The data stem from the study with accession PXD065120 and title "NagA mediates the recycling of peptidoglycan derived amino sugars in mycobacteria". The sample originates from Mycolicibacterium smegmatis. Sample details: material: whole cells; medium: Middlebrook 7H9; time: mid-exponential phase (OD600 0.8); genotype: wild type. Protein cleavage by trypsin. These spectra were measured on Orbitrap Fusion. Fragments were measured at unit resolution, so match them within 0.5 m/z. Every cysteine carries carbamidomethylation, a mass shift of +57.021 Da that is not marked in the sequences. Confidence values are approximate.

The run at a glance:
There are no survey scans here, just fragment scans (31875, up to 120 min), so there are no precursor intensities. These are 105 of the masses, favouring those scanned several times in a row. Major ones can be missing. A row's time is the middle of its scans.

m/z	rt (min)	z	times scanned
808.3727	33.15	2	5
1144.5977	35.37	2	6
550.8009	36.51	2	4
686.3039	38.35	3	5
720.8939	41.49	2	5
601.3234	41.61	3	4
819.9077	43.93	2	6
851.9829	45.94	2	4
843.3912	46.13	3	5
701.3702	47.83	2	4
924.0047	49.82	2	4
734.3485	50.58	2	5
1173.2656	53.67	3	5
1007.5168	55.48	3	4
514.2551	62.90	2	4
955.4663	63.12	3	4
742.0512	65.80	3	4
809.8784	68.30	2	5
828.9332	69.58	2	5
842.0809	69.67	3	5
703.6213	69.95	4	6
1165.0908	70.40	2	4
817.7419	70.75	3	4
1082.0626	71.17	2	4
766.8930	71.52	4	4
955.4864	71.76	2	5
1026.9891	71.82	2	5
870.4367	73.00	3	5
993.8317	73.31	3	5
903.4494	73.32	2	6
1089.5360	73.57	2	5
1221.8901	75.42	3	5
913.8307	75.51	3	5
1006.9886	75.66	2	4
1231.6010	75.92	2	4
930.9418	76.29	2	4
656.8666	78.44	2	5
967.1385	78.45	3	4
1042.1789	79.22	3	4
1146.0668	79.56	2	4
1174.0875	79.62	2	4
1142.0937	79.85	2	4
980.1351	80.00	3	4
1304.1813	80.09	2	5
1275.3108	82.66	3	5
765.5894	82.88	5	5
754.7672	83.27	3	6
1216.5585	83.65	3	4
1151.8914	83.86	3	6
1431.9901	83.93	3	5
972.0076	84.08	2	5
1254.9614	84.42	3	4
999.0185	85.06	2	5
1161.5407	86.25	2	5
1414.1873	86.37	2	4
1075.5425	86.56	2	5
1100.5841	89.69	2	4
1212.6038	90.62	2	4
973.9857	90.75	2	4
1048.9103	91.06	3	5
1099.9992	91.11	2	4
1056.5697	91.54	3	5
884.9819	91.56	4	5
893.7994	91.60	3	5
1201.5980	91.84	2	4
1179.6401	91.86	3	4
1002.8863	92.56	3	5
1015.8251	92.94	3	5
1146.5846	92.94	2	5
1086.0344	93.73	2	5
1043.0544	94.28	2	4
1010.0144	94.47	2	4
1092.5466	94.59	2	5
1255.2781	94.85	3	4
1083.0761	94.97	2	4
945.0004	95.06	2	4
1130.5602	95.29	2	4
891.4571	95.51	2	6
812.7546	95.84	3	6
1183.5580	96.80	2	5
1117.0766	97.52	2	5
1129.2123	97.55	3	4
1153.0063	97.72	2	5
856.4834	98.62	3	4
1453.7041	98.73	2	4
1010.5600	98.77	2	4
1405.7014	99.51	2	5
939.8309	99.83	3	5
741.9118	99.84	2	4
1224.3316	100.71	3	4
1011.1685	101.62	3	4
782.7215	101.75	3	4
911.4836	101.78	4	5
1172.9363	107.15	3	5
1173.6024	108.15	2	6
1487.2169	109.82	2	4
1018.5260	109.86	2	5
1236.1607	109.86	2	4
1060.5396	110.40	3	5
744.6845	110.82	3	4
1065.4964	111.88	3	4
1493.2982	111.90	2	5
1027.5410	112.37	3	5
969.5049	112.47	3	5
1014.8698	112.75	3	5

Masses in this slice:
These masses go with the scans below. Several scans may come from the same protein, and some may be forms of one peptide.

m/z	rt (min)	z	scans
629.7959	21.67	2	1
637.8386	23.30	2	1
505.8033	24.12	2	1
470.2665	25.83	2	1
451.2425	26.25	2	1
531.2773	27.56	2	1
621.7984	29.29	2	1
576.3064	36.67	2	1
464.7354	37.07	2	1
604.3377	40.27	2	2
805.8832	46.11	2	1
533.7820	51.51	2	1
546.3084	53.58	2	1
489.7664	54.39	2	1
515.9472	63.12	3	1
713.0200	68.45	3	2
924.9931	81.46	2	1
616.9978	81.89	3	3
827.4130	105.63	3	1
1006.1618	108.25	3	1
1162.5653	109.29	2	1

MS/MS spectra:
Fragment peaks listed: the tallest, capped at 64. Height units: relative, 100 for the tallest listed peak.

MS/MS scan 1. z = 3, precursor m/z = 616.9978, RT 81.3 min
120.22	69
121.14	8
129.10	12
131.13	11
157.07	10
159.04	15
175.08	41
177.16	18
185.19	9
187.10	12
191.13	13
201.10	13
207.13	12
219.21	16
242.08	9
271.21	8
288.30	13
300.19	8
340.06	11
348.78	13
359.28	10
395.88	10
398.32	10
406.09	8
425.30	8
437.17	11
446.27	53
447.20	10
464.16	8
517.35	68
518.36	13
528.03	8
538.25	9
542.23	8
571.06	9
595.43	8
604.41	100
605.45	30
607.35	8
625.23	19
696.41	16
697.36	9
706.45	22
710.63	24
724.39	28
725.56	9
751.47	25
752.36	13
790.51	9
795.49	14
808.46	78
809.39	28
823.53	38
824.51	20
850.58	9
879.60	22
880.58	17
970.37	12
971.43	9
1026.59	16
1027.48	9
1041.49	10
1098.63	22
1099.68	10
Candidate: LGVMHSVVFAGFSASALR, probability 99%
Source protein: Acetyl-coenzyme A synthetase (acsA, A0R5G1)
Peak labels: 120.22 immonium F; 175.08 y1; 271.21 y2-NH3; 288.30 y2; 359.28 y3; 446.27 y4; 447.20 y4 13C; 517.35 y5; 518.36 y5 13C; 538.25 b5; 604.41 y6; 605.45 y6 13C; 607.35 b6-H2O; 696.41 a7; 706.45 b7-H2O; 724.39 b7; 725.56 b7 13C; 751.47 y7; 752.36 y7 13C; 790.51 y15 2+ or y8-H2O; 795.49 a8; 808.46 y8; 809.39 y8 13C; 823.53 b8; 824.51 b8 13C; 879.60 y9; 1026.59 y10; 1027.48 y10 13C; 1098.63 b11; 1099.68 b11 13C

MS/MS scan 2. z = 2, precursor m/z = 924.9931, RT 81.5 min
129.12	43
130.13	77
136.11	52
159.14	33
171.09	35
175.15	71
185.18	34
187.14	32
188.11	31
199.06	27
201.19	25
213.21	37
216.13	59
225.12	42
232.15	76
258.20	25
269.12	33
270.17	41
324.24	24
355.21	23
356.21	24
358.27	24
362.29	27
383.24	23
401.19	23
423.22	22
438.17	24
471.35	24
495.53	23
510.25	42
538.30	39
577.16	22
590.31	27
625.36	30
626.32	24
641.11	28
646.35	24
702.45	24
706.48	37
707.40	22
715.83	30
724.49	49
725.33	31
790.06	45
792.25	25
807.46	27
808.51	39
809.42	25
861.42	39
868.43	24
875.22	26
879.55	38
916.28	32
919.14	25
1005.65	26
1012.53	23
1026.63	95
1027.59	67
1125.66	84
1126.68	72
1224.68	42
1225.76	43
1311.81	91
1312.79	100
The same neutral mass as scan 1, in a different charge state and at about the same time. The peaks in common include that scan's b5, b7, y1, y8, y9 and y10.
Candidate: LGVMHSVVFAGFSASALR, probability 99%
Source protein: Acetyl-coenzyme A synthetase (acsA, A0R5G1)
Peak labels: 171.09 b2; 175.15 y1; 270.17 b3; 383.24 b4-H2O; 401.19 b4; 538.30 b5; 625.36 b6; 702.45 b14 2+; 706.48 b7-H2O; 707.40 b7-H2O 13C; 724.49 b7; 808.51 y8; 809.42 y8 13C; 868.43 y17 2+; 879.55 y9; 916.28 precursor-H2O 2+; 1026.63 y10; 1027.59 y10 13C; 1125.66 y11; 1126.68 y11 13C; 1224.68 y12; 1311.81 y13

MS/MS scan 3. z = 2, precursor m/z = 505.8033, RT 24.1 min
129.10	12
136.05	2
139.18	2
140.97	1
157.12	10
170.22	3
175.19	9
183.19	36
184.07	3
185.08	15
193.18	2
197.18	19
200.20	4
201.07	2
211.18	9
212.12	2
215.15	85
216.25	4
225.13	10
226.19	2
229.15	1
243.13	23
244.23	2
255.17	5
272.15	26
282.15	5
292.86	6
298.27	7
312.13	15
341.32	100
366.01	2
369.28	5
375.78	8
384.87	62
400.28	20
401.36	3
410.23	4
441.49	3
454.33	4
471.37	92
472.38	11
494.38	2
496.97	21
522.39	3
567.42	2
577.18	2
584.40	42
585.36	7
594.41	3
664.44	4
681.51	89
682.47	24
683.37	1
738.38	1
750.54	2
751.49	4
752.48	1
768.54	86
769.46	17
Candidate: EISPIAKPR, probability 99%
Source protein: Acetyl-coenzyme A synthetase (acsA, A0R5G1)
Peak labels: 157.12 y1-H2O; 175.19 y1; 215.15 a2; 225.13 b2-H2O; 243.13 b2; 255.17 y2-NH3; 272.15 y2; 292.86 y5 2+; 312.13 b3-H2O; 341.32 y6 2+; 384.87 y7 2+; 400.28 y3; 401.36 y3 13C; 441.49 y8 2+; 454.33 y4-NH3; 471.37 y4; 472.38 y4 13C; 496.97 precursor-H2O 2+; 522.39 b5-H2O; 584.40 y5; 585.36 y5 13C; 664.44 y6-NH3; 681.51 y6; 682.47 y6 13C; 751.49 y7-NH3; 752.48 y7-NH3 13C; 768.54 y7; 769.46 y7 13C

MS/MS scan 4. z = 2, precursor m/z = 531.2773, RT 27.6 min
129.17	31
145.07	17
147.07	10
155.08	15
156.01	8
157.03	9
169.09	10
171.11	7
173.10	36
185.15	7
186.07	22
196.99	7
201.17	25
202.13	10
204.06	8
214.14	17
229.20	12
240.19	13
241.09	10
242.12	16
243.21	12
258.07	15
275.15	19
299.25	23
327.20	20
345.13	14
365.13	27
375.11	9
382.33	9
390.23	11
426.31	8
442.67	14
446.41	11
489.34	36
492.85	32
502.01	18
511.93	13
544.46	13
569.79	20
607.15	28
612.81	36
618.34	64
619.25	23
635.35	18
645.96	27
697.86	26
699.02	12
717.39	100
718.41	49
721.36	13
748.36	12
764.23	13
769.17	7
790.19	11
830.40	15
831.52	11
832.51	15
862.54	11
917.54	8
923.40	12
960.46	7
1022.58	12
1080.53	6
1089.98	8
Candidate: SGSIVEVDQK, probability 99%
Source protein: Formyl-CoA:oxalate CoA-transferase (frc, I7G1A9)
Peak labels: 129.17 y1-H2O; 145.07 b2; 147.07 y1; 204.06 a3; 214.14 b3-H2O; 275.15 y2; 327.20 b4-H2O; 345.13 b4; 390.23 y3; 426.31 b5-H2O; 489.34 y4; 618.34 y5; 619.25 y5 13C; 717.39 y6; 718.41 y6 13C; 830.40 y7; 917.54 y8

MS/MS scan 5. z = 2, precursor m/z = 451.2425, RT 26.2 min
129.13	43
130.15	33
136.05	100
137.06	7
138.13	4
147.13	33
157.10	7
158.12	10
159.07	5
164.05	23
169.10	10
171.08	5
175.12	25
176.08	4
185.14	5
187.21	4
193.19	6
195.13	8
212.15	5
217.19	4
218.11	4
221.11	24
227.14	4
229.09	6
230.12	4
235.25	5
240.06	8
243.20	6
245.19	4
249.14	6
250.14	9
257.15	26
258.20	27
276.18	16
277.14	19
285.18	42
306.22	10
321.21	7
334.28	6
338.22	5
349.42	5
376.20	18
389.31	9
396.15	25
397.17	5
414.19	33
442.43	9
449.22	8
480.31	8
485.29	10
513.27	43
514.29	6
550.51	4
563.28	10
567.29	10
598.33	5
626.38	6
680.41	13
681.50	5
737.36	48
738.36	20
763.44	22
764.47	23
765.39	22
Candidate: HFEVIEK, probability 99%
Source protein: Acetyl-coenzyme A synthetase (acsA, A0R5G1)
Peak labels: 129.13 y1-H2O; 147.13 y1; 257.15 a2; 258.20 y2-H2O; 276.18 y2; 285.18 b2; 389.31 y3; 396.15 b3-H2O; 414.19 b3; 442.43 precursor-H2O 2+; 485.29 a4; 513.27 b4; 514.29 b4 13C; 598.33 a5; 626.38 b5; 737.36 b6-H2O; 738.36 b6-H2O 13C; 764.47 y6

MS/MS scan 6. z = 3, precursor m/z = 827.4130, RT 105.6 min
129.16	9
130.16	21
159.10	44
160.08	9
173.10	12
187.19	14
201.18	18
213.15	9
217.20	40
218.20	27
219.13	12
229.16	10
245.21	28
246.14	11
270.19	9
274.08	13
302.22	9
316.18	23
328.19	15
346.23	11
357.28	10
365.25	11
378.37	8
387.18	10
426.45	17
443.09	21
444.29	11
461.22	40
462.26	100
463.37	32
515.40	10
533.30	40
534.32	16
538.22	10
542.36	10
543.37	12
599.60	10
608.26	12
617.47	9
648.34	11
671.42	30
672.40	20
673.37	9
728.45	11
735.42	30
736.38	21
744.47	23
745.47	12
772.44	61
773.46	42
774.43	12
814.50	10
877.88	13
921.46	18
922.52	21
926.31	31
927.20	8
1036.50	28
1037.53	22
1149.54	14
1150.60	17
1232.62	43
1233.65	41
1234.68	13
Candidate: RLSWQTPFTDVLDWSDAPFAK, probability 99%
Source protein: Acetyl-coenzyme A synthetase (acsA, A0R5G1)
Peak labels: 129.16 a1 or y1-H2O; 159.10 immonium W; 201.18 y2-NH3; 218.20 y2; 270.19 b2; 357.28 b3; 365.25 y3; 461.22 y8 2+; 462.26 y4; 463.37 y4 13C; 515.40 y5-H2O or a4; 533.30 y5; 534.32 y5 13C; 543.37 b4; 648.34 y6; 671.42 b5; 735.42 y7; 744.47 a6; 772.44 b6; 921.46 y8; 1036.50 y9; 1037.53 y9 13C; 1149.54 y10; 1232.62 b10; 1233.65 b10 13C

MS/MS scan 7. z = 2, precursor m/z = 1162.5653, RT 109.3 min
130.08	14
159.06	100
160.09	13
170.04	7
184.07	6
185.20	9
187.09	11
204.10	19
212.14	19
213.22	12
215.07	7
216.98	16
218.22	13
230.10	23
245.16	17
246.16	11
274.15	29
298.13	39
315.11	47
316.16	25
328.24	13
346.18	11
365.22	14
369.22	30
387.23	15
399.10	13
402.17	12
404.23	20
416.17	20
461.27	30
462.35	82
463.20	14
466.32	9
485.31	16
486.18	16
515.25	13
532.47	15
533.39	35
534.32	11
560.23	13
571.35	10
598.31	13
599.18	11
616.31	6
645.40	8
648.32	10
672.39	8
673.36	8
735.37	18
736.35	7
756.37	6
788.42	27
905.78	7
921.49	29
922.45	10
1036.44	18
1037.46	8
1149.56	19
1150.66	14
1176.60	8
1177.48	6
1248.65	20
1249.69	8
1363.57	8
Against scan 6, the neutral mass is about 156.10 Da lighter. Recurring here: that scan's y3, y4, y5, y6, y7, y8, y9 and y10. Shifted by that mass: scan 6's b4 to 387.23 (b3 here), b5 to 515.25 (b4 here), b6 to 616.31 (b5 here).
Candidate: LSWQTPFTDVLDWSDAPFAK, probability 99%
Source protein: Acetyl-coenzyme A synthetase (acsA, A0R5G1)
Peak labels: 130.08 y1-NH3; 159.06 immonium W; 184.07 b2-NH3; 365.22 y3; 369.22 b3-H2O; 387.23 b3; 462.35 y4; 463.20 y4 13C; 515.25 b4; 533.39 y5; 534.32 y5 13C; 598.31 b5-H2O; 616.31 b5; 648.32 y6; 735.37 y7; 736.35 y7 13C; 905.78 y16 2+; 921.49 y8; 922.45 y8 13C; 1036.44 y9; 1037.46 y9 13C; 1149.56 y10; 1150.66 y10 13C; 1248.65 y11; 1249.69 y11 13C; 1363.57 y12

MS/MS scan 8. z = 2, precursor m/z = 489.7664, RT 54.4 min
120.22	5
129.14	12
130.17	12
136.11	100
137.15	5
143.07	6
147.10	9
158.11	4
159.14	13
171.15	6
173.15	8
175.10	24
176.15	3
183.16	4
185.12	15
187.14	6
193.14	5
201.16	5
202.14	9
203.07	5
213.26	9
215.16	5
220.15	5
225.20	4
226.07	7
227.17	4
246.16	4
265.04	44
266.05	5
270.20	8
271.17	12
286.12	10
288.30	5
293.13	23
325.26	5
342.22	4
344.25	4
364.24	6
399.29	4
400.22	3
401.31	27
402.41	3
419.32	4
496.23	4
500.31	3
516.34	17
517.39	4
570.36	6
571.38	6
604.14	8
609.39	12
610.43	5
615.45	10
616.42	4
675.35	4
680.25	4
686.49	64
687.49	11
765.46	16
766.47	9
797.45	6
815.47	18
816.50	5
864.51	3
Candidate: YEAVDILR, probability 99%
Source protein: Formyl-CoA:oxalate CoA-transferase (frc, I7G1A9)
Peak labels: 158.11 y1-NH3; 175.10 y1; 265.04 a2; 270.20 y2-H2O; 271.17 y2-NH3; 288.30 y2; 293.13 b2; 364.24 b3; 401.31 y3; 402.41 y3 13C; 516.34 y4; 517.39 y4 13C; 615.45 y5; 616.42 y5 13C; 686.49 y6; 687.49 y6 13C; 797.45 y7-H2O; 815.47 y7; 816.50 y7 13C

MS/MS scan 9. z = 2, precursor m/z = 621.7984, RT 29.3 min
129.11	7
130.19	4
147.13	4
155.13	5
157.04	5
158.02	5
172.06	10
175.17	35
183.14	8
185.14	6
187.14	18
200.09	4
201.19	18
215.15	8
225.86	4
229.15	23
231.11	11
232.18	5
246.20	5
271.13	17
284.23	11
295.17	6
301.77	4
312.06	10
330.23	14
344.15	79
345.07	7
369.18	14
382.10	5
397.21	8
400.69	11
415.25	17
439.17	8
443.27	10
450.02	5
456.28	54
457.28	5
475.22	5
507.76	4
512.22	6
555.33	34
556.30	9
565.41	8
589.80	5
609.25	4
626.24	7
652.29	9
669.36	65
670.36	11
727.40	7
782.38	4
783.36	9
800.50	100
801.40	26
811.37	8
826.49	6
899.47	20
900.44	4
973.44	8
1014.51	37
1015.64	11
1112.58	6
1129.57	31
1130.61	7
Candidate: IDDVMNVSGHR, probability 99%
Source protein: Acetyl-coenzyme A synthetase (acsA, A0R5G1)
Peak labels: 157.04 y1-H2O; 175.17 y1; 201.19 a2; 229.15 b2; 295.17 y2-NH3; 344.15 b3; 369.18 y3; 400.69 y7 2+; 415.25 a4; 439.17 y4-NH3; 443.27 b4; 456.28 y4; 457.28 y4 13C; 507.76 y9 2+; 555.33 y5; 565.41 y10 2+; 652.29 y6-NH3; 669.36 y6; 782.38 y7-H2O; 783.36 y7-NH3; 800.50 y7; 801.40 y7 13C; 899.47 y8; 900.44 y8 13C; 1014.51 y9; 1015.64 y9 13C; 1112.58 y10-NH3; 1129.57 y10; 1130.61 y10 13C

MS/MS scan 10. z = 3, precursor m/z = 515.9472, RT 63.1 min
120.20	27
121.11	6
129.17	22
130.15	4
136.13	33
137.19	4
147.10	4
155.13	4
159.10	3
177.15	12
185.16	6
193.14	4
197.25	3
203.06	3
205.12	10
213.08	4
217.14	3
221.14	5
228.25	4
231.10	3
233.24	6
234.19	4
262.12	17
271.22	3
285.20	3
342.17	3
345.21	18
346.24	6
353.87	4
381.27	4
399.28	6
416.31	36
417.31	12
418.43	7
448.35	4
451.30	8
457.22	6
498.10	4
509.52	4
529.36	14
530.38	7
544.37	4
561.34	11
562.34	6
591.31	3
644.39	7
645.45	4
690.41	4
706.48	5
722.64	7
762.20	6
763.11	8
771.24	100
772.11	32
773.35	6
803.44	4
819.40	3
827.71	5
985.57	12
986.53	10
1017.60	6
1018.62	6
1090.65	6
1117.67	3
Candidate: YGVKIPDEDLAGLR, probability 99%
Source protein: Meromycolate extension acyl carrier protein (acpM, A0R0B3)
Peak labels: 136.13 immonium Y; 193.14 a2; 203.06 b2-H2O; 221.14 b2; 271.22 y2-NH3; 345.21 y3; 399.28 y4-NH3; 416.31 y4; 417.31 y4 13C; 448.35 b4; 529.36 y5; 544.37 b5-NH3; 561.34 b5; 644.39 y6; 985.57 y9; 1017.60 b9

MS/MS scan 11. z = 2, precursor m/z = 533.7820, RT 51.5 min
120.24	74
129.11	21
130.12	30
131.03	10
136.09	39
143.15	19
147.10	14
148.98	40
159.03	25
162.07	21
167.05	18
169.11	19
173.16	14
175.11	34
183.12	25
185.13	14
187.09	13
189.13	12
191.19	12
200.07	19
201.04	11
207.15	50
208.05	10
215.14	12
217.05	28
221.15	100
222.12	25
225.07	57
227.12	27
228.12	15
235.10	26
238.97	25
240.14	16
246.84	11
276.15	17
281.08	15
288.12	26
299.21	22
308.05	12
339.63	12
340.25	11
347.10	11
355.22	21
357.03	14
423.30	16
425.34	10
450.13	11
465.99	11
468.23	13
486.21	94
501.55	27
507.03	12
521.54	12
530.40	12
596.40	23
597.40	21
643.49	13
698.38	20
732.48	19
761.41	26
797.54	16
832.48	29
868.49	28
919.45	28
Candidate: FSAFQPEIK, probability 98%
Source protein: Formyl-CoA:oxalate CoA-transferase (frc, I7G1A9)
Peak labels: 129.11 y1-H2O; 130.12 y1-NH3; 147.10 y1; 207.15 a2; 217.05 b2-H2O; 235.10 b2; 288.12 b3-H2O; 468.23 y4-H2O; 486.21 y4; 761.41 y6; 832.48 y7; 919.45 y8

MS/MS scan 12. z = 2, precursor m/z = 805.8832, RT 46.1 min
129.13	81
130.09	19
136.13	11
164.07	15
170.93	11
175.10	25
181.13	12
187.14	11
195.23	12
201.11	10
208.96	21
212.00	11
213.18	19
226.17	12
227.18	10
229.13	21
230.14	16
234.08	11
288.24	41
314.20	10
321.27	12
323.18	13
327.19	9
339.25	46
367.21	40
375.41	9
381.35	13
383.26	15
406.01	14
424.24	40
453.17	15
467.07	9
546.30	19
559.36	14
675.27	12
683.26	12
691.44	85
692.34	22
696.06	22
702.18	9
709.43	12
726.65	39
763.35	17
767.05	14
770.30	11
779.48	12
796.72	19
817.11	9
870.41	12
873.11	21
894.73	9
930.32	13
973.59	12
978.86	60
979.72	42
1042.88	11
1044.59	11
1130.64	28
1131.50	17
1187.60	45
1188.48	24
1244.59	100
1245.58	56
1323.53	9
Candidate: ASAHGGPENMIEELR, probability 99%
Source protein: Acetyl-coenzyme A synthetase (acsA, A0R5G1)
Peak labels: 175.10 y1; 230.14 b3; 288.24 y2; 339.25 a4; 367.21 b4; 424.24 b5; 453.17 a6 or y7 2+; 546.30 y4; 691.44 y12 2+; 726.65 y13 2+; 770.30 y14 2+; 1130.64 y9; 1131.50 y9 13C; 1187.60 y10; 1188.48 y10 13C; 1244.59 y11; 1245.58 y11 13C; 1323.53 b13

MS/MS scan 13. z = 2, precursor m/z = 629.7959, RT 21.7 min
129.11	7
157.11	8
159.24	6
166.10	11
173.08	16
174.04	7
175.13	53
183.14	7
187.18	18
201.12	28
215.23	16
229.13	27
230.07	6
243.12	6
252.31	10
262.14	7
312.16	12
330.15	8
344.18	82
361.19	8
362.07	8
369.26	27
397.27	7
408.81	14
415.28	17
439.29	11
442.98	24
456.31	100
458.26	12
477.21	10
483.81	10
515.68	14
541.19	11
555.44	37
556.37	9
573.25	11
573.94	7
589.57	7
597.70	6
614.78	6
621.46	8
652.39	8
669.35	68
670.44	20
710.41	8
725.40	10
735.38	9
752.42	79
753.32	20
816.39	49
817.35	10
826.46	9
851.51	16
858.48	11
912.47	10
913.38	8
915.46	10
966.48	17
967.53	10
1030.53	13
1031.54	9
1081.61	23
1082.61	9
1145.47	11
Relative to scan 9, this peptide measures about 15.99 Da heavier. Recurring here: that scan's b2, b3, y1, y3, y4, y5 and y6. Shifted by that mass, divided by the ion's charge: scan 9's y7 to 816.39, y7 2+ to 408.81, y8 to 915.46, y9 to 1030.53, y9 2+ to 515.68.
Candidate: IDDVM[Oxidation]NVSGHR, probability 99%
Source protein: Acetyl-coenzyme A synthetase (acsA, A0R5G1)
Peak labels: 157.11 y1-H2O; 175.13 y1; 201.12 a2; 229.13 b2; 312.16 y2; 344.18 b3; 369.26 y3; 408.81 y7 2+; 415.28 a4; 439.29 y4-NH3; 456.31 y4; 458.26 y8 2+; 515.68 y9 2+; 555.44 y5; 556.37 y5 13C; 573.25 y10 2+ or b5-NH3; 652.39 y6-NH3; 669.35 y6; 670.44 y6 13C; 816.39 y7; 817.35 y7 13C; 915.46 y8; 1030.53 y9; 1031.54 y9 13C; 1145.47 y10

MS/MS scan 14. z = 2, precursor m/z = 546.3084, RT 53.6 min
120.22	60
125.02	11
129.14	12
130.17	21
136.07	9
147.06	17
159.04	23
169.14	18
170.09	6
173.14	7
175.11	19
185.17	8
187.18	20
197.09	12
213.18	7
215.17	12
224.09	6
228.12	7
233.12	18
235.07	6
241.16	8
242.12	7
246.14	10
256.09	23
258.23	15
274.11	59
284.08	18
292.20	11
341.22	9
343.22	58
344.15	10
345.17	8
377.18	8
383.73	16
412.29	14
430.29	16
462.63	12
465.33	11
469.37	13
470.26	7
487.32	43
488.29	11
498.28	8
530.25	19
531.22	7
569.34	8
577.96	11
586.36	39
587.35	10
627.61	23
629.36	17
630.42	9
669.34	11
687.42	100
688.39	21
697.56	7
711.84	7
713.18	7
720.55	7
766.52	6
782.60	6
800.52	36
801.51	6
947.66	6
Candidate: GSFLTVGSPVK, probability 99%
Source protein: Formyl-CoA:oxalate CoA-transferase (frc, I7G1A9)
Peak labels: 120.22 immonium F; 129.14 y1-H2O; 147.06 y1; 228.12 y2-H2O; 246.14 y2; 274.11 b3-H2O; 292.20 b3; 343.22 y3; 377.18 a4; 412.29 y4-H2O; 430.29 y4; 487.32 y5; 569.34 y6-NH3; 586.36 y6; 687.42 y7; 688.39 y7 13C; 782.60 y8-H2O; 800.52 y8; 801.51 y8 13C; 947.66 y9

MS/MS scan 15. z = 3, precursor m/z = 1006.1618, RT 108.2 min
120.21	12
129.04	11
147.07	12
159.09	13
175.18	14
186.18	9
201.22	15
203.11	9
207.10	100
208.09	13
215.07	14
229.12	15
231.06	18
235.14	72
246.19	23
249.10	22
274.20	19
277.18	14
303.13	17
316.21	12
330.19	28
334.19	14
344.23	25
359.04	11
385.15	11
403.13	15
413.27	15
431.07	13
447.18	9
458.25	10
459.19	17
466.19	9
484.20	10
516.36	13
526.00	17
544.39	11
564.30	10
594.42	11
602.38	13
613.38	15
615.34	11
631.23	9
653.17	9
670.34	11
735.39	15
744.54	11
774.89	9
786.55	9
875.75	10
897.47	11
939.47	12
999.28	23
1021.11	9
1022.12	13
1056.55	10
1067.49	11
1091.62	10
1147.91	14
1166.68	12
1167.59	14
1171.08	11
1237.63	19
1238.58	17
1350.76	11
Candidate: SFVDDLDIDSLSMVEIAVQTEDKYGVK, probability 99%
Source protein: Meromycolate extension acyl carrier protein (acpM, A0R0B3)
Peak labels: 120.21 immonium F; 147.07 y1; 207.10 a2; 229.12 y2-NH3; 235.14 b2; 246.19 y2; 303.13 y3; 316.21 b3-H2O; 334.19 b3; 466.19 y4; 564.30 b5; 594.42 y5; 939.47 y8; 999.28 y18 2+; 1056.55 y19 2+; 1067.49 y9; 1166.68 y10; 1171.08 y21 2+; 1237.63 y11; 1238.58 y11 13C; 1350.76 y12

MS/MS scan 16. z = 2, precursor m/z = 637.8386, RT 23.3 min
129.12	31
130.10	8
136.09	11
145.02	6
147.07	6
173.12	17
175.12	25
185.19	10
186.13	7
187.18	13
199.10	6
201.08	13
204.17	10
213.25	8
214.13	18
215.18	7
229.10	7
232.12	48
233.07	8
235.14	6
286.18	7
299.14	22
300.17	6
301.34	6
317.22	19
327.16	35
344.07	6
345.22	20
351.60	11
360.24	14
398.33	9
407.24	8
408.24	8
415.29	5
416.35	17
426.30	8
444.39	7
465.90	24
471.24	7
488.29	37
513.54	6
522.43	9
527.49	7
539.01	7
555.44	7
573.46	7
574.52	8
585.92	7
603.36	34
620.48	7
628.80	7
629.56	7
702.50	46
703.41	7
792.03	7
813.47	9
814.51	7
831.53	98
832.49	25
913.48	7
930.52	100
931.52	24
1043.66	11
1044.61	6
Against scan 4, the neutral mass is about 213.12 Da heavier. Shared peaks include scan 4's b2 and b4. Moved by the same mass: scan 4's y1 to 360.24 (y3 here), y2 to 488.29 (y4 here), y3 to 603.36 (y5 here), y4 to 702.50 (y6 here), y5 to 831.53 (y7 here).
Candidate: SGSIVEVDQKGR, probability 95%
Source protein: Formyl-CoA:oxalate CoA-transferase (frc, I7G1A9)
Peak labels: 145.02 b2; 175.12 y1; 204.17 a3; 214.13 b3-H2O or y2-H2O; 232.12 b3 or y2; 317.22 a4; 327.16 b4-H2O; 345.22 b4; 360.24 y3; 407.24 y7-H2O 2+; 416.35 y7 2+ or a5; 426.30 b5-H2O; 444.39 b5; 465.90 y8 2+; 471.24 y4-NH3; 488.29 y4; 522.43 y9 2+ or b10 2+; 555.44 b6-H2O; 573.46 b6; 603.36 y5; 702.50 y6; 703.41 y6 13C; 813.47 y7-H2O; 831.53 y7; 832.49 y7 13C; 913.48 y8-NH3; 930.52 y8; 931.52 y8 13C; 1043.66 y9; 1044.61 y9 13C

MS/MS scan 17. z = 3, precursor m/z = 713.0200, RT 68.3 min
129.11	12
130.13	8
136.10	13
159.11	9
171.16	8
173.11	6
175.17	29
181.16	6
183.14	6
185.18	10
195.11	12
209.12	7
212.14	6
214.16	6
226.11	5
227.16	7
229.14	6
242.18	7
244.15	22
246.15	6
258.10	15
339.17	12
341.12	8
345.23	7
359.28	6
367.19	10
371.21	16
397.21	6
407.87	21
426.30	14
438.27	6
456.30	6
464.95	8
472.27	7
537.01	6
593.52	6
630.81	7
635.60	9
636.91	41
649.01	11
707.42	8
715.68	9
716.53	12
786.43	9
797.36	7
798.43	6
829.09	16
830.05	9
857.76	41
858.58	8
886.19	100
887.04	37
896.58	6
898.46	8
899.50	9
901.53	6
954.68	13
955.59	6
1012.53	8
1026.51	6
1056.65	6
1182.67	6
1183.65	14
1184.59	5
Relative to scan 12, this peptide measures about 526.29 Da heavier. Recurring here: scan 12's b4 and y1. Shifted by that mass, divided by the ion's charge: that scan's y12 2+ to 954.68 (y17 2+ here).
Candidate: ASAHGGPENMIEELRAEVAR, probability 99%
Source protein: Acetyl-coenzyme A synthetase (acsA, A0R5G1)
Peak labels: 159.11 b2; 173.11 y3 2+; 175.17 y1; 212.14 b3-H2O; 229.14 y2-NH3; 246.15 y2; 339.17 a4; 345.23 y3; 367.19 b4; 407.87 y7 2+; 456.30 y4-H2O; 537.01 y9 2+; 593.52 y10 2+; 636.91 y17 3+; 715.68 y12 2+; 829.09 y14 2+; 857.76 y15 2+; 886.19 y16 2+; 954.68 y17 2+

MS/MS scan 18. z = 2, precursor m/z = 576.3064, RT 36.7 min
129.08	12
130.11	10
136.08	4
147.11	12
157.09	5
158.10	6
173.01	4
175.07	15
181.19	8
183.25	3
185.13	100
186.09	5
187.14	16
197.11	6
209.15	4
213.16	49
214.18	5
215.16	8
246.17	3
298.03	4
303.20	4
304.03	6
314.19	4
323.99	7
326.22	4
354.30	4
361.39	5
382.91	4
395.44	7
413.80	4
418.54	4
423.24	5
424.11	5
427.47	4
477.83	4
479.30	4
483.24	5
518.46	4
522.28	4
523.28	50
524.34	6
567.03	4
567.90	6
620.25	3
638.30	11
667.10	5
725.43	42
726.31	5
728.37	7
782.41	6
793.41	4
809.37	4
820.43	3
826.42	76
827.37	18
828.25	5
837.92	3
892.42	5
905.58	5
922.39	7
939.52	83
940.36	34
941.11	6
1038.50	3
Candidate: LVITSDGQYR, probability 99%
Source protein: Acetyl-coenzyme A synthetase (acsA, A0R5G1)
Peak labels: 136.08 immonium Y; 157.09 y1-H2O; 158.10 y1-NH3; 175.07 y1; 185.13 a2; 213.16 b2; 326.22 b3; 413.80 y7 2+; 523.28 y4; 524.34 y4 13C; 620.25 y5-H2O; 638.30 y5; 725.43 y6; 726.31 y6 13C; 809.37 y7-NH3; 826.42 y7; 827.37 y7 13C; 939.52 y8; 940.36 y8 13C; 1038.50 y9

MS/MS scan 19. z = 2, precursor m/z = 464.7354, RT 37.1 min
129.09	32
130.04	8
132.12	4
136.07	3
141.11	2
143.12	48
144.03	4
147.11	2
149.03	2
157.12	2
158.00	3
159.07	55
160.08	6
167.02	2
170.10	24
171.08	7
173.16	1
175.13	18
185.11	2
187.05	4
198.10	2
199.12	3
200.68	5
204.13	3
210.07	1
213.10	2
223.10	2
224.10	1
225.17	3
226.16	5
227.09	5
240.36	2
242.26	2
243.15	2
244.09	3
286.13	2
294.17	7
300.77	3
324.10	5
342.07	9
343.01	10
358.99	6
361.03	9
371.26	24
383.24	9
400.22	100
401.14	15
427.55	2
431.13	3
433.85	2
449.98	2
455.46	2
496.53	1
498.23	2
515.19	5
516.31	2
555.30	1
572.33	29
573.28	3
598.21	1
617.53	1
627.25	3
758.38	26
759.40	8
Candidate: GIWGDPQR, probability 99%
Source protein: Acetyl-coenzyme A synthetase (acsA, A0R5G1)
Peak labels: 143.12 a2; 158.00 y1-NH3; 159.07 immonium W; 171.08 b2; 175.13 y1; 286.13 y2-NH3; 383.24 y3-NH3; 400.22 y3; 401.14 y3 13C; 515.19 y4; 516.31 y4 13C; 572.33 y5; 573.28 y5 13C; 758.38 y6; 759.40 y6 13C

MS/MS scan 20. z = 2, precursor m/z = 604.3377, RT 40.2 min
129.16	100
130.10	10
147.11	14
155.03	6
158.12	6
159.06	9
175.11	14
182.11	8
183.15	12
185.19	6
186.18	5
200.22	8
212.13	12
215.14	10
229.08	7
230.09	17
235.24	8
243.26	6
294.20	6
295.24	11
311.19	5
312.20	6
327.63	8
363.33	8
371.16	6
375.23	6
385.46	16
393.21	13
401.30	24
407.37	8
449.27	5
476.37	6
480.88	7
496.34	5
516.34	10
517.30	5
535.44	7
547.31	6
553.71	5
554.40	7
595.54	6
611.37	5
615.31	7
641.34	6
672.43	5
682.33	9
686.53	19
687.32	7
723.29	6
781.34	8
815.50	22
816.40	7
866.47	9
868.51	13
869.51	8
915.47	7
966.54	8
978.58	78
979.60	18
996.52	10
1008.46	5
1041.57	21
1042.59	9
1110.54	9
Relative to scan 8, the neutral mass is about 229.14 Da heavier. Shared peaks include that scan's y1, y3, y4, y5, y6 and y7.
Candidate: TKYEAVDILR, probability 99%
Source protein: Formyl-CoA:oxalate CoA-transferase (frc, I7G1A9)
Peak labels: 158.12 y1-NH3; 175.11 y1; 212.13 b2-H2O; 230.09 b2; 375.23 b3-H2O; 393.21 b3; 401.30 y3; 516.34 y4; 595.54 precursor-H2O 2+; 615.31 y5; 686.53 y6; 815.50 y7; 816.40 y7 13C; 978.58 y8; 979.60 y8 13C

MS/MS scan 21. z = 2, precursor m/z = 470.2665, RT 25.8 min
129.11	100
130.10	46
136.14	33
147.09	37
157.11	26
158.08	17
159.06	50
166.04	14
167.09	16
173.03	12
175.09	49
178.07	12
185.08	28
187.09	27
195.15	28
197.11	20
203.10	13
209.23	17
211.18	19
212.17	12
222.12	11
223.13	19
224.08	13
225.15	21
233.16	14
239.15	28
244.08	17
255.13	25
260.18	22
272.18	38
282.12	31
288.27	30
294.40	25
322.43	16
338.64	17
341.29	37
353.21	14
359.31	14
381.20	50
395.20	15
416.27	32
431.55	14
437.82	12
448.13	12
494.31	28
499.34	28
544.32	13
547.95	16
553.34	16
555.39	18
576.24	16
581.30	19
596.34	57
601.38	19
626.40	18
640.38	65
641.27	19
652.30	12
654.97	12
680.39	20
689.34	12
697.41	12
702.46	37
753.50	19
Candidate: DAISHGVLK, probability 99%
Source protein: GntR-family transcription regulator (MSMEI_2471, I7G8P4)
Peak labels: 129.11 y1-H2O; 147.09 y1; 159.06 a2; 187.09 b2; 260.18 y2; 272.18 a3; 282.12 b3-H2O; 341.29 y3-H2O; 359.31 y3; 416.27 y4; 553.34 y5; 581.30 b6; 640.38 y6; 641.27 y6 13C; 680.39 b7; 753.50 y7

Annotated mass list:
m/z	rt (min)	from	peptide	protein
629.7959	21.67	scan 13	IDDVM[Oxidation]NVSGHR	acsA
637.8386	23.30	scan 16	SGSIVEVDQKGR	frc
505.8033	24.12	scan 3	EISPIAKPR	acsA
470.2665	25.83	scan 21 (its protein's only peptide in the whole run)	DAISHGVLK	GntR-family transcription regulator (I7G8P4) (rests on one peptide)
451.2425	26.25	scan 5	HFEVIEK	acsA
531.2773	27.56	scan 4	SGSIVEVDQK	frc
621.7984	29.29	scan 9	IDDVMNVSGHR	acsA
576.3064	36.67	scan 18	LVITSDGQYR	acsA
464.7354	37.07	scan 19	GIWGDPQR	acsA
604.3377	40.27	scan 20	TKYEAVDILR	frc
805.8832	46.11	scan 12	ASAHGGPENMIEELR	acsA
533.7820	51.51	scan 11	FSAFQPEIK	frc
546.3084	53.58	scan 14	GSFLTVGSPVK	frc
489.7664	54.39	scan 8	YEAVDILR	frc
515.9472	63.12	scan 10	YGVKIPDEDLAGLR	acpM
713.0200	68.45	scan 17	ASAHGGPENMIEELRAEVAR	acsA
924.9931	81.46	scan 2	LGVMHSVVFAGFSASALR	acsA
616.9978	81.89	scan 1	LGVMHSVVFAGFSASALR	acsA
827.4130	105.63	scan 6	RLSWQTPFTDVLDWSDAPFAK	acsA
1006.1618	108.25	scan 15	SFVDDLDIDSLSMVEIAVQTEDKYGVK	acpM
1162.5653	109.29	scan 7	LSWQTPFTDVLDWSDAPFAK	acsA

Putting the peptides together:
- Scans 1, 2, 3, 5, 6, 7, 9, 12, 13, 17, 18 and 19: 10 peptides of Acetyl-coenzyme A synthetase (acsA, A0R5G1). These scans cover residues 336-356, 444-461, 471-480, 630-636, 770-777, 812-822 and 863-891 of its 940 residues.
- Scans 4, 8, 11, 14, 16 and 20: 6 peptides of Formyl-CoA:oxalate CoA-transferase (frc, I7G1A9). These scans cover residues 345-354 and 378-409 of its 444 residues.
- Scans 10 and 15: 2 peptides of Meromycolate extension acyl carrier protein (acpM, A0R0B3). These scans cover residues 32-68 of its 99 residues.